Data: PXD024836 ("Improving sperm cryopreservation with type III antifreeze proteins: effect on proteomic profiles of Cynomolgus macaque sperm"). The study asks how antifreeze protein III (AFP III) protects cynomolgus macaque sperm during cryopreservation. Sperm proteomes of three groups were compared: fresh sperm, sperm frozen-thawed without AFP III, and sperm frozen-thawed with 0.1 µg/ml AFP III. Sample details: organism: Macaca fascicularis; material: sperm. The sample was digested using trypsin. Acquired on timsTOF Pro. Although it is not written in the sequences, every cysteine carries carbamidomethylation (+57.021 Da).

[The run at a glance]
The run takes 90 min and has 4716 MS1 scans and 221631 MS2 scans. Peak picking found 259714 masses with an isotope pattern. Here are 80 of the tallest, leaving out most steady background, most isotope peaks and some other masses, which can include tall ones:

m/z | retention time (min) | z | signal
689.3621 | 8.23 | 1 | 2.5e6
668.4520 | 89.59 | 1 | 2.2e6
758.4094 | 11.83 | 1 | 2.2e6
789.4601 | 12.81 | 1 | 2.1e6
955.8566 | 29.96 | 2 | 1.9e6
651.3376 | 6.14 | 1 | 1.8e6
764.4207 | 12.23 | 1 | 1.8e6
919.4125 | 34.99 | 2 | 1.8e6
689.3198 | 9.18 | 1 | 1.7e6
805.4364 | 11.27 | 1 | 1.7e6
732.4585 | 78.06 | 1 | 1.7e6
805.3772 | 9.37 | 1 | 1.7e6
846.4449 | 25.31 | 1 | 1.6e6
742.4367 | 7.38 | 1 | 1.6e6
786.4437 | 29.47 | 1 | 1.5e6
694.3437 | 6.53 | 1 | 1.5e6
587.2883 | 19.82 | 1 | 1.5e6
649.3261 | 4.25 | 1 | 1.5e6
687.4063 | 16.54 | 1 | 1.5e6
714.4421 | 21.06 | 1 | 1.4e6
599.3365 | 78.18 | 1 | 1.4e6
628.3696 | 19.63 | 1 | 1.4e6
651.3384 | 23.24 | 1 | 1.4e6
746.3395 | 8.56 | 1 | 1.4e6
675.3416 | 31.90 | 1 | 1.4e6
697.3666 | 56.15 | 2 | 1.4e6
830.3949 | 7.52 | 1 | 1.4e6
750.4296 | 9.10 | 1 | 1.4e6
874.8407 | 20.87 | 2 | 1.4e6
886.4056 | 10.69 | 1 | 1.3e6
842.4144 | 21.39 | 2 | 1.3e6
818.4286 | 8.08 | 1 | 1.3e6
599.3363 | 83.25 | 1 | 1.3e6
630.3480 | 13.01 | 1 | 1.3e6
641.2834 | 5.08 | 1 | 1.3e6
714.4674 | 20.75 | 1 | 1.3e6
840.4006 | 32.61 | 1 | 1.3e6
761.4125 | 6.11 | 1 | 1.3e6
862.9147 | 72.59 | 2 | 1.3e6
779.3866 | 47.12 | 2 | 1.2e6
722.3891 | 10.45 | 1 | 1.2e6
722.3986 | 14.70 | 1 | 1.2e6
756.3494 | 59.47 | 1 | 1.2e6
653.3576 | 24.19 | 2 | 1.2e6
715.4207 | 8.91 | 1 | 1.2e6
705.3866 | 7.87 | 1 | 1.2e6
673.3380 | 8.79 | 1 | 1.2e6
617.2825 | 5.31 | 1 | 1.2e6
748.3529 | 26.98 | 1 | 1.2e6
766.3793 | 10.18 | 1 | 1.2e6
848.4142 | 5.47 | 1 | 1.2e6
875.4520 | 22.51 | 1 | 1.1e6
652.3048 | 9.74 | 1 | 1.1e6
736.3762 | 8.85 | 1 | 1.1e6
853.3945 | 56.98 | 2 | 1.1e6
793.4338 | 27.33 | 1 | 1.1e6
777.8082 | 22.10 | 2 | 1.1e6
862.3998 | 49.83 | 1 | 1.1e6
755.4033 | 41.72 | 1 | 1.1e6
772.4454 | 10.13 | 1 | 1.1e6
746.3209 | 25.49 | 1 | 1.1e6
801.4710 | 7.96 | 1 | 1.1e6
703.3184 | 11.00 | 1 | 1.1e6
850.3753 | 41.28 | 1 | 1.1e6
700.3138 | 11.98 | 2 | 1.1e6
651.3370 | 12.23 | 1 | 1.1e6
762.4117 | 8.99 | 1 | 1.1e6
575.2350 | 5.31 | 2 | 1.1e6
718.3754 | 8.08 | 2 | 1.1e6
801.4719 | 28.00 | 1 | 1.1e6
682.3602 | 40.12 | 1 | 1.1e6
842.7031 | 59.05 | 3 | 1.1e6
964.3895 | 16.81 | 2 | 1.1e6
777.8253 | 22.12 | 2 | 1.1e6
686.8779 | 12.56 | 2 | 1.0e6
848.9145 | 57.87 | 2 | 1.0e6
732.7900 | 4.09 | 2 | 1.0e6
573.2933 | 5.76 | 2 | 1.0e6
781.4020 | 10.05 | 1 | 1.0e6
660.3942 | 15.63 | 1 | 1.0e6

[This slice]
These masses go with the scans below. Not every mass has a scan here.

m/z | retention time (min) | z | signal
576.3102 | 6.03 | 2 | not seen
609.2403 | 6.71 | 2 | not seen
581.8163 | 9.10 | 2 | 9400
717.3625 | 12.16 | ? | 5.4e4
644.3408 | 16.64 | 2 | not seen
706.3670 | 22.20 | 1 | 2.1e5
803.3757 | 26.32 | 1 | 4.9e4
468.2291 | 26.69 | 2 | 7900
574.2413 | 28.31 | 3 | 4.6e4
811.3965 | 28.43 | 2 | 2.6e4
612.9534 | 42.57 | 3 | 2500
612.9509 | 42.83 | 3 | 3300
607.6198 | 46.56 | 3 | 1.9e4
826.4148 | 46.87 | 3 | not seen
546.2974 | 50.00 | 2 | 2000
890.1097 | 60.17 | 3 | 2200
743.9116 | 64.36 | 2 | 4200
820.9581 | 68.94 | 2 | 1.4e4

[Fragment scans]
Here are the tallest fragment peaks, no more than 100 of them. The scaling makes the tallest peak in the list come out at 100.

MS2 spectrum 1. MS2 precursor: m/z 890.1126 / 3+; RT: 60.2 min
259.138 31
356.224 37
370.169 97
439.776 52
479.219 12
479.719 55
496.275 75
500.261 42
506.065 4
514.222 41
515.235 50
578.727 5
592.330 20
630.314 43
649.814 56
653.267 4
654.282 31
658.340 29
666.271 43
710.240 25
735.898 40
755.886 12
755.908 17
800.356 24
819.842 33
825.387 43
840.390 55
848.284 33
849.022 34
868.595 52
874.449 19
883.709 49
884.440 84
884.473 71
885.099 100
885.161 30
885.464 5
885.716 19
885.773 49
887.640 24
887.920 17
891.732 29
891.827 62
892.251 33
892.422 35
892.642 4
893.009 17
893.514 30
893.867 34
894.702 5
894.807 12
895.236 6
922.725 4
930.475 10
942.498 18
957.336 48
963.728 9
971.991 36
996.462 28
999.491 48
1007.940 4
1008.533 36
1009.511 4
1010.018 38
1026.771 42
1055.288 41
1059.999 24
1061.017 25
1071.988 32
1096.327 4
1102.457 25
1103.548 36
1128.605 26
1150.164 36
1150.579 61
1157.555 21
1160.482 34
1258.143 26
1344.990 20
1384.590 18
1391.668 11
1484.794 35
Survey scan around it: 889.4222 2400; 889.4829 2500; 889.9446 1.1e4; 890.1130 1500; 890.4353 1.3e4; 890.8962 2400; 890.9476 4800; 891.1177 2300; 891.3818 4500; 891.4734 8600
Labelled peaks: y9^2 at 496.275; y10 +H at 1128.605; y16^2 at 884.473; y18^2 +FT at 1008.533; b4 at 370.169; b8 at 800.356; b17^2 at 887.920; y3-NH3 at 356.224; b10-H2O at 996.462; p-NH3^3 at 884.440
Possible identities:
  PGSQPGEFTLGNIQNHPGLTSYVVR | leaning

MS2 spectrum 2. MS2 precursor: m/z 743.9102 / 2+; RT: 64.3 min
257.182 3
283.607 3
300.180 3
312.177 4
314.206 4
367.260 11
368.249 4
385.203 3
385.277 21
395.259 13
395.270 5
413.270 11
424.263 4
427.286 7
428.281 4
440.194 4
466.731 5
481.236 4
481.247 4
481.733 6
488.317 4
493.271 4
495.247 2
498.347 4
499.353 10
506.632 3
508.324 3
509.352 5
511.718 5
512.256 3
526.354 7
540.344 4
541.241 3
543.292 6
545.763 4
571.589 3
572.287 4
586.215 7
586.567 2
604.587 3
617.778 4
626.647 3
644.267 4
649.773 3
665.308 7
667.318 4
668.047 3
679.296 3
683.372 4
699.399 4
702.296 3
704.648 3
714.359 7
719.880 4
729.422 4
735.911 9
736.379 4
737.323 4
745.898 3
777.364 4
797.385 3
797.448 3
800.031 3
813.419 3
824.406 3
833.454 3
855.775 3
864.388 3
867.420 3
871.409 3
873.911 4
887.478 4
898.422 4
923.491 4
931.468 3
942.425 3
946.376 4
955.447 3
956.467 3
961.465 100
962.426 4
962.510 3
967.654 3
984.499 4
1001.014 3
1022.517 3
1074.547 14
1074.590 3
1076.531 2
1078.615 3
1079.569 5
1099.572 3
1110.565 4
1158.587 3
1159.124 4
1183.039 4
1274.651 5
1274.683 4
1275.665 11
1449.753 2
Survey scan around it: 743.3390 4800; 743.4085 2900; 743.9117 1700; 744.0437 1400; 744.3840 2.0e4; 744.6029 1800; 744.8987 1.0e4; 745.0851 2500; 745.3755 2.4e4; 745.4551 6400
Labelled peaks: y8 at 961.465; y8^2 at 481.236; y9 +L at 1074.547; y11 +SL at 1274.651; b4 at 413.270; b5 +L at 526.354; b4-H2O at 395.259; b10-H2O at 1078.615; a4 at 385.277; int SLL at 314.206
Possible identities:
  IVSLLPSLCLSER | leaning

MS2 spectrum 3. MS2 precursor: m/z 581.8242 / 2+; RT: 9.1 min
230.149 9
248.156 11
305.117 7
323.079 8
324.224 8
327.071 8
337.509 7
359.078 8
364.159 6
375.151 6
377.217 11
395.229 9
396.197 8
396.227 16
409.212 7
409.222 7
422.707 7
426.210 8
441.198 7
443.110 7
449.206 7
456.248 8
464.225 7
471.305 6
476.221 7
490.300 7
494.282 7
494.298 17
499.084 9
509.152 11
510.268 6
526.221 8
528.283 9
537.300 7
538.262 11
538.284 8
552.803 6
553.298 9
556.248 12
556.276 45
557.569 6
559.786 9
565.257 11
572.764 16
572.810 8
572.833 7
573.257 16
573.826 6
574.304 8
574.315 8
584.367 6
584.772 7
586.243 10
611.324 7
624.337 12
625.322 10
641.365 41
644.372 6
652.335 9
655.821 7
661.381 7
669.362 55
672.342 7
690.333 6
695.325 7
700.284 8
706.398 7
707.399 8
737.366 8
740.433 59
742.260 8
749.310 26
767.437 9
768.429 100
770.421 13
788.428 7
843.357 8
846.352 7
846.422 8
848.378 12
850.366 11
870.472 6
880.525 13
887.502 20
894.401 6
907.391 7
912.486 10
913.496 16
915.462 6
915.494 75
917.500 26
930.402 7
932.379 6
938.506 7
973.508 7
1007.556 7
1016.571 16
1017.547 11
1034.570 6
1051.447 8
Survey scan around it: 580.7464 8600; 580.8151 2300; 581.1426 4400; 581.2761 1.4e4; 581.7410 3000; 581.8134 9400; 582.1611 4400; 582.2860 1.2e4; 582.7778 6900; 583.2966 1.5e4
Labelled peaks: y2 +TK at 248.156; y3 +F at 395.229; y4 +V at 494.298; b5 at 556.276; b6 +I at 669.362; b7 +V at 768.429; b8 +F at 915.494; b9 +T at 1016.571; y2-H2O at 230.149; y3-H2O at 377.217; b5-H2O at 538.262; b6-NH3 at 652.335; a5 at 528.283; a6 at 641.365; a7 at 740.433; a8 at 887.502; p-H2O^2 at 572.833
Possible identities:
  RPTNSIVFTK | confident

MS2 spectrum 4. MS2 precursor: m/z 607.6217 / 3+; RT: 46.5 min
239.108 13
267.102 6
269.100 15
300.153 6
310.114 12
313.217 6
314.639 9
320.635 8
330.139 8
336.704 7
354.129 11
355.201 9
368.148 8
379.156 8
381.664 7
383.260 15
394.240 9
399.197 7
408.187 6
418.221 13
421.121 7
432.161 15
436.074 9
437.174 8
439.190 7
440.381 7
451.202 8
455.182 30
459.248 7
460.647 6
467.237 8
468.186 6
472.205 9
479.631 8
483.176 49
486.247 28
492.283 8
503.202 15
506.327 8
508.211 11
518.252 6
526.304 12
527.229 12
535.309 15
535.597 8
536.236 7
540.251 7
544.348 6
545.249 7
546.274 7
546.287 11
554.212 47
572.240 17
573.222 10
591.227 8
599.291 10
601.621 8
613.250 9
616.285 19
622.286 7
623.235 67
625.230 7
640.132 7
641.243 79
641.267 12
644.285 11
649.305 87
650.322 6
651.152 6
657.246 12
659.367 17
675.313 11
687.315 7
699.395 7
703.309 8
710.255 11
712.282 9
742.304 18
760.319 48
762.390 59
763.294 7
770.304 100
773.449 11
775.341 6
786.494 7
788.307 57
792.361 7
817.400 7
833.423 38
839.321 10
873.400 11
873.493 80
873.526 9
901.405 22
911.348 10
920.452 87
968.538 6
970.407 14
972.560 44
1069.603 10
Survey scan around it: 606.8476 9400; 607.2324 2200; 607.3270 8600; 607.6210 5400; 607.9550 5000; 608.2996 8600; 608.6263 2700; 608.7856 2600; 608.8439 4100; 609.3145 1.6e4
Labelled peaks: y3 +HAK at 355.201; y4 +M at 486.247; y5 +Y at 649.305; y6 +L at 762.390; y7 +A at 833.423; y8 +S at 920.452; y14^3 at 535.597; b3 +DTH at 354.129; b4 +E at 483.176; b5 +A at 554.212; b6 +S at 641.243; b7 +F at 788.307; b8 +L at 901.405; b8^2 at 451.202; b6-H2O at 623.235; b7-H2O at 770.304; b9-H2O at 970.407; a4 at 455.182; a6 at 613.250; a7 at 760.319; a8 at 873.400; p-H2O^3 at 601.621; int LYM at 408.187; int YMH at 432.161; int THEA at 439.190; int YMHA at 503.202; int LYMH at 545.249
Possible identities:
  DTHEASFLSALYMHAK | confident

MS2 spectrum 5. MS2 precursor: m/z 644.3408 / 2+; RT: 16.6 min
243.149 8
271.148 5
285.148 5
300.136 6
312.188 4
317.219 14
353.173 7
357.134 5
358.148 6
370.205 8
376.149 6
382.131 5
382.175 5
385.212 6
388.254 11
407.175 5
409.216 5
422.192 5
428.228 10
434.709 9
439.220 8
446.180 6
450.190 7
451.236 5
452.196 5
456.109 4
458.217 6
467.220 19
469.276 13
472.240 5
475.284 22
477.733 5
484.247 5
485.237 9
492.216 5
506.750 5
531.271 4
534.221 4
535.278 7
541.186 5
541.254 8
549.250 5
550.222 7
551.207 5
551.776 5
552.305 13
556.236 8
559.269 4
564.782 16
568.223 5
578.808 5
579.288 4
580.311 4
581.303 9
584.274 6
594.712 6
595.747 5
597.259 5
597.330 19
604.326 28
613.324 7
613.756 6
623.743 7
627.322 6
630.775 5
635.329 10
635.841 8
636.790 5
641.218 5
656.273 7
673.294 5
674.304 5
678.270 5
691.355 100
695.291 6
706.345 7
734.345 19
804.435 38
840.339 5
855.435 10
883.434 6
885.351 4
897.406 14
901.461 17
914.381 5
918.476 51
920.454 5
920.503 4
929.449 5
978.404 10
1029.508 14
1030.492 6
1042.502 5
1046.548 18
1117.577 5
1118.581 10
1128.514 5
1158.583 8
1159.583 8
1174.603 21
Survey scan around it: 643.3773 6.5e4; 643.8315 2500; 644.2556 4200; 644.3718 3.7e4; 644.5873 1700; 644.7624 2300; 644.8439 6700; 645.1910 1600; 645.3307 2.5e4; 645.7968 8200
Labelled peaks: y3 +AVK at 317.219; y4 +A at 388.254; y5 +S at 475.284; y6 +E at 604.326; y7 +S at 691.355; y8 +L at 804.435; y9 +N at 918.476; y10 +Q at 1046.548; y11 +A at 1117.577; y12 +G at 1174.603; b4 at 370.205; b5 +N at 484.247; b6 +L at 597.330; b11 at 1042.502; y9-NH3 at 901.461; y9-NH3^2 at 451.236; y10-NH3 at 1029.508; y12-H2O^2 at 578.808; y12-NH3^2 at 579.288; b4-NH3 at 353.173; b5-NH3 at 467.220; b6-NH3 at 580.311; p-H2O^2 at 635.329; p-NH3^2 at 635.841
Possible identities:
  LGAQNLSESAAVK | confident

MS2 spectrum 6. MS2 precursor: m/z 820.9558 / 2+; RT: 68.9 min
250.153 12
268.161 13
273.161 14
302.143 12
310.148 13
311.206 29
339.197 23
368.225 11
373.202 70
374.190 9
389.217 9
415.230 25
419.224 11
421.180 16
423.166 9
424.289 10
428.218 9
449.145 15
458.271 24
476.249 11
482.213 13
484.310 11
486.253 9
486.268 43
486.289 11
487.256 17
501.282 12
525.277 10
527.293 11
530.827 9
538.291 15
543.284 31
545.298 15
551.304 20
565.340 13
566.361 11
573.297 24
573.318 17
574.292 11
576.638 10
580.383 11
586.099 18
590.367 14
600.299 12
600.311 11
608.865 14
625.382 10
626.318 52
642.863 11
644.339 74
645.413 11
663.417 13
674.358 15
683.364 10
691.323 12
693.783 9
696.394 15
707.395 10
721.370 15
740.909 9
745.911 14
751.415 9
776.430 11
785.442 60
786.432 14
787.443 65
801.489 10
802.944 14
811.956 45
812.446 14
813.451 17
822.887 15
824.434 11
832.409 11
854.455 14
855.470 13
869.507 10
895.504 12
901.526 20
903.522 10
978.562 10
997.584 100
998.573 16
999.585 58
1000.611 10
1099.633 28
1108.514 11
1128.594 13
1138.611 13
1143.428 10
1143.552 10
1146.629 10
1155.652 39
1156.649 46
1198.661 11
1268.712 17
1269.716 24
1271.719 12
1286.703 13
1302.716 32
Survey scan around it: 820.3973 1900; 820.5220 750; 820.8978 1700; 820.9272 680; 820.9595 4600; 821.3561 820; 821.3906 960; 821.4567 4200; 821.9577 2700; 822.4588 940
Labelled peaks: y3 +PEK at 373.202; y4 +L at 486.289; y5 +S at 573.318; y6 +T at 674.358; y7 +L at 787.443; y9 +PL at 997.584; y12 +FGT at 1302.716; y15^2 +PGL at 785.442; b4 at 339.197; b5 +F at 486.268; b6 +G at 543.284; b7 +T at 644.339; b9 +PL at 854.455; b13 at 1268.712; y11-NH3 at 1138.611; y12-H2O^2 at 642.863; y15-H2O^2 at 776.430; b6-H2O at 525.277; b7-H2O at 626.318; a4 at 311.206; a5 at 458.271; p-H2O^2 at 811.956; p-NH3^2 at 812.446; int PGL at 268.161; int PGLF at 415.230; int LFGT at 419.224; int PGLFGT at 573.297; int PLLTSL at 625.382; b13 iso1 at 1269.716
Possible identities:
  APGLFGTPLLTSLPEK | confident

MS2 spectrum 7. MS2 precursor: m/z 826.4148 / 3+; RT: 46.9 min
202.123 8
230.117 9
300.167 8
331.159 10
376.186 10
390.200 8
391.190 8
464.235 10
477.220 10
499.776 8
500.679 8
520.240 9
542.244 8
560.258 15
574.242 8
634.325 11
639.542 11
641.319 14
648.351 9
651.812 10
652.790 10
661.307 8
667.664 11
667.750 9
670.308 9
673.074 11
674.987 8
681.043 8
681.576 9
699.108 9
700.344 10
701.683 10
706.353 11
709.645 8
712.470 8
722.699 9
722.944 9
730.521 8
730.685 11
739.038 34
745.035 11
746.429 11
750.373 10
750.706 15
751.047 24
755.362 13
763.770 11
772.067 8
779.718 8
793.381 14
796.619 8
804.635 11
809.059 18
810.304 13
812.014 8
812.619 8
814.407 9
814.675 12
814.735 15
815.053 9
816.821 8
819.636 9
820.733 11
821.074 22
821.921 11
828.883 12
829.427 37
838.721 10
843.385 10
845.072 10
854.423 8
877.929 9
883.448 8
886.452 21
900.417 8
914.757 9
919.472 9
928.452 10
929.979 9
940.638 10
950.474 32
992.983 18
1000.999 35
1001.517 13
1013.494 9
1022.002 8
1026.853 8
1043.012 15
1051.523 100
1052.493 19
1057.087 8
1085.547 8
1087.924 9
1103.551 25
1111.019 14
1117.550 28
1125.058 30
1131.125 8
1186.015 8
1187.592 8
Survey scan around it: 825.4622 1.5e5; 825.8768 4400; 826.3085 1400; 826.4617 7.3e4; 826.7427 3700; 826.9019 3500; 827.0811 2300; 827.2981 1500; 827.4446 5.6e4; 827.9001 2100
Labelled peaks: y13^2 at 829.427; y14^2 +N at 886.452; y15^2 +Q at 950.474; y16^2 +T at 1000.999; y17^2 +T at 1051.523; y18^2 +F at 1125.058; y18^3 at 750.373; b3 +DIF at 376.186; b4 +T at 477.220; y14-NH3^2 at 877.929; y17-NH3^2 at 1043.012; b5-H2O at 560.258; p-NH3^3 at 820.733; int TTQ at 331.159; y18^3 iso1 at 750.706; y18^3 iso2 at 751.047; p-NH3^3 iso1 at 821.074
Possible identities:
  DIFTTQNELLVYNKNQHQTK(+43.01) | doubtful

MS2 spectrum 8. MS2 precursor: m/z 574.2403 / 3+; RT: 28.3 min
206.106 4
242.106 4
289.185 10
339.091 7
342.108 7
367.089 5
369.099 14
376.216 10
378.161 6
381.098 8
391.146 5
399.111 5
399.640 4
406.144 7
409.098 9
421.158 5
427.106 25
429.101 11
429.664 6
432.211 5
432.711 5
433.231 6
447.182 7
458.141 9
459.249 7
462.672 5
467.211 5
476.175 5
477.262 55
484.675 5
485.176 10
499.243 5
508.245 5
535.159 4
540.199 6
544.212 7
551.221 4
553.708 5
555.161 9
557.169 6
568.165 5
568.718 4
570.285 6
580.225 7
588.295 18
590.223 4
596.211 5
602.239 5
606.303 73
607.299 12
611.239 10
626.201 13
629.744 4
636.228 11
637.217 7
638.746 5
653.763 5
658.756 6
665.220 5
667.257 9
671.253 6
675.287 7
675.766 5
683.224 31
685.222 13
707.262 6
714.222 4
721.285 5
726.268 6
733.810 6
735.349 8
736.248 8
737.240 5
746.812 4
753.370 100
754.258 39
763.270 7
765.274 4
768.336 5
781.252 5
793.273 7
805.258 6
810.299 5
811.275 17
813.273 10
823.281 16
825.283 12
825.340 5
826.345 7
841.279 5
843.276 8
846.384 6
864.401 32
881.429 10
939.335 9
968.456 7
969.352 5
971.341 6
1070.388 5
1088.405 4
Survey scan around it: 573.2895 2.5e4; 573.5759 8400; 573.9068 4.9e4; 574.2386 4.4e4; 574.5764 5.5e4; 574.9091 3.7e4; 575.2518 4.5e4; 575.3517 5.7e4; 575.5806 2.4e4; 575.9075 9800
Labelled peaks: y12^2 at 675.766; b4 at 499.243; b5 +A at 570.285; y12-NH3^2 at 667.257
Possible identities:
  EQLQAESM(+15.99)SCDPPGR | tentative

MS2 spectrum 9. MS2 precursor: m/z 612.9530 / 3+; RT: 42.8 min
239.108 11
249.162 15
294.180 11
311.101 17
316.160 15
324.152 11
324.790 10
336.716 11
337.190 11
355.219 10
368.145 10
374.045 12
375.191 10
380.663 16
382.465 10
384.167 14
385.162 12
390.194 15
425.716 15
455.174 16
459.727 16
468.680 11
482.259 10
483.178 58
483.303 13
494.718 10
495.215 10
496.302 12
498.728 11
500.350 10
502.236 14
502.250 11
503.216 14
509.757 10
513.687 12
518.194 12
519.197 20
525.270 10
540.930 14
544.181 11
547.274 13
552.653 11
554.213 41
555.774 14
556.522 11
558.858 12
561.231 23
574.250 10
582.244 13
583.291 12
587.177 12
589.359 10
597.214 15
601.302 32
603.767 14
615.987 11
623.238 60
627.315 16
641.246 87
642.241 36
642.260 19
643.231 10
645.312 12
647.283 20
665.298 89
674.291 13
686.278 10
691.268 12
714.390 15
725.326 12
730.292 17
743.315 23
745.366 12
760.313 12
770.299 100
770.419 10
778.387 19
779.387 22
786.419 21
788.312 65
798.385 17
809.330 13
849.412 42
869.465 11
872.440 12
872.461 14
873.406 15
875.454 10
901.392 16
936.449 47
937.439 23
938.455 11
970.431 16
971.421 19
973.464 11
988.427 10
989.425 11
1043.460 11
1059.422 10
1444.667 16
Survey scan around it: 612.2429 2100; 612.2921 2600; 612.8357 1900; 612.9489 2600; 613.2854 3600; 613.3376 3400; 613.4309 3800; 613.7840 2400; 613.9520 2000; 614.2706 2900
Compared with scan 4, this peptide measures about 15.99 Da heavier. Shared peaks include that scan's b4, b5, b6, b7 and b8. Shifted by that mass: that scan's y4 to 502.236, y5 to 665.298, y6 to 778.387, y7 to 849.412, y8 to 936.449.
Labelled peaks: y4 at 502.236; y5 +Y at 665.298; y6 +L at 778.387; y7 +A at 849.412; y8 +S at 936.449; y9^2 +L at 525.270; y14^3 at 540.930; b4 at 483.178; b5 +A at 554.213; b6 +S at 641.246; b7 +F at 788.312; b8 +L at 901.392; b9 +S at 988.427; b9^2 at 494.718; y5-CH4SO at 601.302; y6-CH4SO at 714.390; y8-H2O^2 at 459.727; b6-H2O at 623.238; b7-H2O at 770.299; b9-H2O at 970.431; a7 at 760.313; a8 at 873.406; int YM(+15.99)HA at 519.197; b9^2 iso1 at 495.215; b9 iso1 at 989.425
Possible identities:
  DTHEASFLSALYM(+15.99)HAK | confident

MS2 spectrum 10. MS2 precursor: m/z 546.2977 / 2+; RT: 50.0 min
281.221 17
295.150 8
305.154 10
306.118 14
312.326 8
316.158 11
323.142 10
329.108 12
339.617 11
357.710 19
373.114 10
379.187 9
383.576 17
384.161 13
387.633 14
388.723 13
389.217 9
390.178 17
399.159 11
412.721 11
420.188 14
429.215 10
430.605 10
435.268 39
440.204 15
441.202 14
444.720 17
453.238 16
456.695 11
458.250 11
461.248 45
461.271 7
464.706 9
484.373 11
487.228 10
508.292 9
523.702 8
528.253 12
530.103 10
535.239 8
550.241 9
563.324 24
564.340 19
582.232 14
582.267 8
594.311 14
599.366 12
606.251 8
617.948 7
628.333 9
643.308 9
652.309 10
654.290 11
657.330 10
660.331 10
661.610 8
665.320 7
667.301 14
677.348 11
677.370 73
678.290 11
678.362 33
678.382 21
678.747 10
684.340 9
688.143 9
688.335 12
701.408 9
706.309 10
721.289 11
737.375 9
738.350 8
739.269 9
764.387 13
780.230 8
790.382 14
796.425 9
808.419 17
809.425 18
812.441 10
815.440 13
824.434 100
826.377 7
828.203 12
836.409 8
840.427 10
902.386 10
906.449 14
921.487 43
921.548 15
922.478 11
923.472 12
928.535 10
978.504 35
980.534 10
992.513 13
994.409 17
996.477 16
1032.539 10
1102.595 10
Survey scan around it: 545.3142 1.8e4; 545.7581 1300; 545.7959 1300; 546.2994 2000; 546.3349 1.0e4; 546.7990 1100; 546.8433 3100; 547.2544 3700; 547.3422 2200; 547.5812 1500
Labelled peaks: y3 +IFR at 435.268; y4 +Q at 563.324; y5 +N at 677.370; y6 +F at 824.434; y6^2 at 412.721; y7 +P at 921.487; y7^2 at 461.248; y8 +G at 978.504; b6 at 657.330; int QIF at 389.217; int PFNQ at 487.228
Possible identities:
  LGPFNQIFR | confident

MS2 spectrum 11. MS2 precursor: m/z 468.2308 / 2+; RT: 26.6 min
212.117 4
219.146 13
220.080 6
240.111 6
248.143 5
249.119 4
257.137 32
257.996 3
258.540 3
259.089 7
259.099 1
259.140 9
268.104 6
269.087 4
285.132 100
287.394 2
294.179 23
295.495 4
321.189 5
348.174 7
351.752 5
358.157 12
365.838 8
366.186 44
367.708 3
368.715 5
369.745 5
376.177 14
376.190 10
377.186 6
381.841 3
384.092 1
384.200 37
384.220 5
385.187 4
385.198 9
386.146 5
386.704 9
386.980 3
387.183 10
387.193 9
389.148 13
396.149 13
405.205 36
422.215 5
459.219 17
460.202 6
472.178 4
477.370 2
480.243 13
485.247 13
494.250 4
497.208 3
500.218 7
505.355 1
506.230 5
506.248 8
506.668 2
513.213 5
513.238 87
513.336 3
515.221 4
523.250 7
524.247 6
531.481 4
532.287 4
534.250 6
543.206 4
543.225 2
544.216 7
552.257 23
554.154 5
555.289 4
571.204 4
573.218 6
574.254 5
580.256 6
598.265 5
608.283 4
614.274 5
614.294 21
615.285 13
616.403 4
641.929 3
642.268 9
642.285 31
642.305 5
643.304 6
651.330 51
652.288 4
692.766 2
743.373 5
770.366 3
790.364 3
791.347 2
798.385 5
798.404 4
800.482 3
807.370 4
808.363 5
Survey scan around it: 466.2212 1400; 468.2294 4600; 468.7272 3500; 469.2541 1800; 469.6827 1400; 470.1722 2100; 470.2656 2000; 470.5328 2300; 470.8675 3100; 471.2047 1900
Labelled peaks: y2 +FK at 294.179; y4 +EE at 552.257; y5 +V at 651.330; y6 +F at 798.404; b2 +HF at 285.132; b3 +V at 384.200; b4 +E at 513.238; b5 +E at 642.285; y3-H2O at 405.205; y4-H2O at 534.250; b3-H2O at 366.186; a2 at 257.137; a4 at 485.247; p-H2O^2 at 459.219; int EE at 259.089; int VEE at 358.157
Possible identities:
  HFVEEFK | fairly confident

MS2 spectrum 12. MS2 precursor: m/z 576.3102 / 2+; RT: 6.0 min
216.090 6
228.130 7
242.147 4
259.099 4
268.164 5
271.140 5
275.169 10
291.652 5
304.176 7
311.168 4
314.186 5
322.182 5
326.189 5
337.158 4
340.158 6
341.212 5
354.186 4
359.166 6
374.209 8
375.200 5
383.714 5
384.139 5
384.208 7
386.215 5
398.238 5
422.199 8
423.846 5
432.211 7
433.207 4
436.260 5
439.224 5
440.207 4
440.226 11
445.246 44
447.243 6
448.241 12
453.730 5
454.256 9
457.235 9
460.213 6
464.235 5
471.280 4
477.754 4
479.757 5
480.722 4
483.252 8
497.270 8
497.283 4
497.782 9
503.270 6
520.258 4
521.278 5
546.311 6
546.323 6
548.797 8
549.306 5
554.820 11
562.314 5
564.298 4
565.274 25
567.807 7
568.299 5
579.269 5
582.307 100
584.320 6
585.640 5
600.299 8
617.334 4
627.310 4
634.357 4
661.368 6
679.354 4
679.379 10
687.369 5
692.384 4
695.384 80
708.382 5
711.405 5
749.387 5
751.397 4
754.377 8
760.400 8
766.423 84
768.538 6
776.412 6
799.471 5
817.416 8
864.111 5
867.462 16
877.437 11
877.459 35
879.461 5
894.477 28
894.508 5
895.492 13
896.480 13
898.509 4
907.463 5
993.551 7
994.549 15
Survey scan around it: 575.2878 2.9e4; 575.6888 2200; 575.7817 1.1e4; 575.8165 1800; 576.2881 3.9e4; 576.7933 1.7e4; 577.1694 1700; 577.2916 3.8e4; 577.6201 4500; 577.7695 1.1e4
Labelled peaks: y4 at 374.209; y5 +A at 445.246; y6 +H at 582.307; y6^2 at 291.652; y7 +L at 695.384; y8 +A at 766.423; y8^2 at 383.714; y9 +Q at 894.477; y10 +V at 993.551; y10^2 at 497.283; b5 at 457.235; b7^2 +LH at 354.186; b10^2 +AAG at 453.730; y6-NH3 at 565.274; y8-NH3 at 749.387; y8-NH3^2 at 375.200; y9-NH3 at 877.459; b5-H2O at 439.224; b5-NH3 at 440.207; b8-H2O at 760.400; p-NH3^2 at 567.807; int VQ at 228.130; int ALH at 322.182; int HAAG at 337.158
Possible identities:
  GTVQALHAAGAR | confident

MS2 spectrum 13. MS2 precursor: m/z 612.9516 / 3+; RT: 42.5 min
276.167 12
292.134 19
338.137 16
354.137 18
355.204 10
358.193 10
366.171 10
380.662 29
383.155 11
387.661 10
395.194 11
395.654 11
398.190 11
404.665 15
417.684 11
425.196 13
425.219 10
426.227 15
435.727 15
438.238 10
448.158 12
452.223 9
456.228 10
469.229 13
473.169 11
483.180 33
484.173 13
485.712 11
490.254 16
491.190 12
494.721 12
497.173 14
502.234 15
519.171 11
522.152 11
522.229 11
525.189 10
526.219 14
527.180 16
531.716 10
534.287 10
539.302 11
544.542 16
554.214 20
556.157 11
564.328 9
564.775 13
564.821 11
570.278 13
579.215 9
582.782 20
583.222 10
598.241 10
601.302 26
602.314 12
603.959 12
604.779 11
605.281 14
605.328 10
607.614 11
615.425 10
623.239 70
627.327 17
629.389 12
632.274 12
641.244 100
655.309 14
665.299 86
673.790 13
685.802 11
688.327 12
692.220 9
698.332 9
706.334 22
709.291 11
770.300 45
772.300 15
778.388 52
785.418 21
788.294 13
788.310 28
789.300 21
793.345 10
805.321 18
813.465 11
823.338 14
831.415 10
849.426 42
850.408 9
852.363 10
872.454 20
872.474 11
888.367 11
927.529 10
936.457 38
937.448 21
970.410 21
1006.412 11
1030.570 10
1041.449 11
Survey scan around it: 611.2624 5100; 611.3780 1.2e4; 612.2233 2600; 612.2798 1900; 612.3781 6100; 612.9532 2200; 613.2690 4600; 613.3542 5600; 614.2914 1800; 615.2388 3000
Same precursor as scan 9 and at about the same time. Shared peaks include scan 9's b6, b7, b9^2, y4, y5, y6, y7 and y8.
Labelled peaks: y3 +HAK at 355.204; y4 +M(+15.99) at 502.234; y5 +Y at 665.299; y6 +L at 778.388; y7 +A at 849.426; y7^2 at 425.219; y8 +S at 936.457; b3 +DTH at 354.137; b4 +E at 483.180; b5 +A at 554.214; b6 +S at 641.244; b7 +F at 788.310; b9^2 +LS at 494.721; y5-CH4SO at 601.302; y7-CH4SO at 785.418; y8-CH4SO at 872.454; b6-H2O at 623.239; b7-H2O at 770.300; b9-H2O at 970.410; b9-H2O^2 at 485.712; b10-H2O at 1041.449; a5 at 526.219; int YM(+15.99)H at 448.158
Possible identities:
  DTHEASFLSALYM(+15.99)HAK | confident

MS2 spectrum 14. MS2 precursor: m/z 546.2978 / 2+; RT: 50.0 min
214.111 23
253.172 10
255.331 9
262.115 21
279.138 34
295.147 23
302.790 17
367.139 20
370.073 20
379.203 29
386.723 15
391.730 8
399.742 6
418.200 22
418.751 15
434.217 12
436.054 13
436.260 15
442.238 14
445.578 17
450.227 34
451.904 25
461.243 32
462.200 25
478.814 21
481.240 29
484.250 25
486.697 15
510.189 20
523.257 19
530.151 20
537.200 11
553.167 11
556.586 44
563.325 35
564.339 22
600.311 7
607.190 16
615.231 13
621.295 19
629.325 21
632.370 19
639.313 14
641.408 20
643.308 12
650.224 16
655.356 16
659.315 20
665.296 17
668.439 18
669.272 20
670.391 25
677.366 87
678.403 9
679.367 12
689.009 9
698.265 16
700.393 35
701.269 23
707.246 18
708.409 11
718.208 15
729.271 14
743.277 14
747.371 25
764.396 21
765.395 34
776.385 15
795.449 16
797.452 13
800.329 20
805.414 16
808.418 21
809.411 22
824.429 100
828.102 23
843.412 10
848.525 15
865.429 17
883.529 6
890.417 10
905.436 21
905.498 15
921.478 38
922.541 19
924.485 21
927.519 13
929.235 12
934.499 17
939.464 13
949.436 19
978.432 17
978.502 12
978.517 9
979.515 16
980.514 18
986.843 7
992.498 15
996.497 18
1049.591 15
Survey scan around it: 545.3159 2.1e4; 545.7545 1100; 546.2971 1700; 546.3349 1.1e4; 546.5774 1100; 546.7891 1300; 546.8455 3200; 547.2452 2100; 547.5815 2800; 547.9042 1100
The same precursor as scan 10 and at about the same time. Recurring here: that scan's y4, y5, y6, y7, y7^2 and y8.
Labelled peaks: y4 at 563.325; y5 +N at 677.366; y6 +F at 824.429; y7 +P at 921.478; y7^2 at 461.243; y8 +G at 978.517; y8-NH3^2 at 481.240; b6-H2O at 639.313
Possible identities:
  LGPFNQIFR | confident

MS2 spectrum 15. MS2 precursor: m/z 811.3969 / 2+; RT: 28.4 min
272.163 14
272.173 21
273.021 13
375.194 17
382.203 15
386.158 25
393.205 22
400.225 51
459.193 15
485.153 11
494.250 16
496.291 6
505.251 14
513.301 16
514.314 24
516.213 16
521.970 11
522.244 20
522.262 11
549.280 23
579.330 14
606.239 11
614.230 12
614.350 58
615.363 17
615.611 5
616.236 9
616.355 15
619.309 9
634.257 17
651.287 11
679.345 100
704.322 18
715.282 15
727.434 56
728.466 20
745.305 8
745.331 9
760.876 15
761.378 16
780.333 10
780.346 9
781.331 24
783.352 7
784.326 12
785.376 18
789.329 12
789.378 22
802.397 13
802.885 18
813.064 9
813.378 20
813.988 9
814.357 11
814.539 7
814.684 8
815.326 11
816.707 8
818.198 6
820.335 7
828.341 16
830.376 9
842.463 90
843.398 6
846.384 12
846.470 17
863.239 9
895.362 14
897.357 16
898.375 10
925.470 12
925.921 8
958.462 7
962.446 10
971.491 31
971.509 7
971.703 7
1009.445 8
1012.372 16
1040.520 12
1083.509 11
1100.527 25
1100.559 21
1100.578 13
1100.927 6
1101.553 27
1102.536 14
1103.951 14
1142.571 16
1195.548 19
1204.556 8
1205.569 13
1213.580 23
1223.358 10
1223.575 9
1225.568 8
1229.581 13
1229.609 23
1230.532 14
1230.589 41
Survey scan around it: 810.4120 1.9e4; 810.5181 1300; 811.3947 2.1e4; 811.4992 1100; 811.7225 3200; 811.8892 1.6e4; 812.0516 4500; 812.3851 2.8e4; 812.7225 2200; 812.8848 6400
Labelled peaks: y2 +PR at 272.173; y3 +Q at 400.225; y4 +L at 513.301; y5 +T at 614.350; y6 +L at 727.434; y7 +D at 842.463; y8 +E at 971.509; y9 +E at 1100.559; y10 +E at 1229.609; y11^2 +K at 679.345; y12^2 +Y at 760.876; b3 +TYK at 393.205; b4 +E at 522.262; b5 +E at 651.287; b6 +E at 780.346; b7 +D at 895.362; y4-NH3 at 496.291; y9-NH3 at 1083.509; b3-H2O at 375.194; b5-NH3 at 634.257; b10-H2O at 1204.556; b10-NH3 at 1205.569; p-H2O^2 at 802.397; p-NH3^2 at 802.885; y12^2 iso1 at 761.378; y9 iso1 at 1101.553
Possible identities:
  TYKEEEDLTLQPR | confident

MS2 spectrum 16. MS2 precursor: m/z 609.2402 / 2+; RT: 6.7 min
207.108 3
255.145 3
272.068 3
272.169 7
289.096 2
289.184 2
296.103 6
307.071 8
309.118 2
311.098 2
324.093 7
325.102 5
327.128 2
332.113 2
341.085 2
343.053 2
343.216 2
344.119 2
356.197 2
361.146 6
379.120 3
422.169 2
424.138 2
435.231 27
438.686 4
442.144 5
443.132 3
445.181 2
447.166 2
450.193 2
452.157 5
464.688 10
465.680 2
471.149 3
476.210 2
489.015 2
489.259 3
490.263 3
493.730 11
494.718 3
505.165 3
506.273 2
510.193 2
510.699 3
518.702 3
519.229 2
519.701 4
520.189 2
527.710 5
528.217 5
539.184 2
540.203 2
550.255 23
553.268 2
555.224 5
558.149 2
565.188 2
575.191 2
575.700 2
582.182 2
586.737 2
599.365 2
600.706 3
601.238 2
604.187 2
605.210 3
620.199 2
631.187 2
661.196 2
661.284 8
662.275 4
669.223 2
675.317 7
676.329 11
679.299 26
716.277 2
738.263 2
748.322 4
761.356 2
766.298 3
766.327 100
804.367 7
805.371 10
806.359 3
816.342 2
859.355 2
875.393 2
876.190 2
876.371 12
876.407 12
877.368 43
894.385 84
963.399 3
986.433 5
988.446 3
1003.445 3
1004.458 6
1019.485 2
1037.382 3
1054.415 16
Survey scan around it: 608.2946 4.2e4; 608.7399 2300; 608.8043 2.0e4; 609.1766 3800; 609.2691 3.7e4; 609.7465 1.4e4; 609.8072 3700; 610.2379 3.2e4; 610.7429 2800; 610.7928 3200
Labelled peaks: y2 +PR at 272.169; y3 +Y at 435.231; y4 +D at 550.255; y5 +E at 679.299; y6 +S at 766.327; y7 +Q at 894.385; y8 +C at 1054.415; y8^2 at 527.710; b3 +YCQ at 452.157; b4 +S at 539.184; y2-NH3 at 255.145; y5-H2O at 661.284; y5-NH3 at 662.275; y6-H2O at 748.322; y7-H2O at 876.371; y8-NH3 at 1037.382; y8-H2O^2 at 518.702; a2 at 296.103; int CQ at 289.096; int CQSE at 505.165; y8^2 iso1 at 528.217
Possible identities:
  YCQSEDYPR | confident

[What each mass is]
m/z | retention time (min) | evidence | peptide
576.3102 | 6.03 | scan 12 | GTVQALHAAGAR
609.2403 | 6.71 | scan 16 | YCQSEDYPR
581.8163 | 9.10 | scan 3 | RPTNSIVFTK
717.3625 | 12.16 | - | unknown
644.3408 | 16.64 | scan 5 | LGAQNLSESAAVK
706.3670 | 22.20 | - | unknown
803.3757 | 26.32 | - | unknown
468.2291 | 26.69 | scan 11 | HFVEEFK
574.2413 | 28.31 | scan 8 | EQLQAESM(+15.99)SCDPPGR (uncertain)
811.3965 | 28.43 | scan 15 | TYKEEEDLTLQPR
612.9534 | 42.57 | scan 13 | DTHEASFLSALYM(+15.99)HAK
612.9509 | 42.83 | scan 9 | DTHEASFLSALYM(+15.99)HAK
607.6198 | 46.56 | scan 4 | DTHEASFLSALYMHAK
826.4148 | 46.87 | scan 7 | DIFTTQNELLVYNKNQHQTK(+43.01) (only a guess)
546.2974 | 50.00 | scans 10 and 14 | LGPFNQIFR
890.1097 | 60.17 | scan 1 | PGSQPGEFTLGNIQNHPGLTSYVVR (uncertain)
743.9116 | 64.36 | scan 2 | IVSLLPSLCLSER (uncertain)
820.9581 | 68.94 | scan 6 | APGLFGTPLLTSLPEK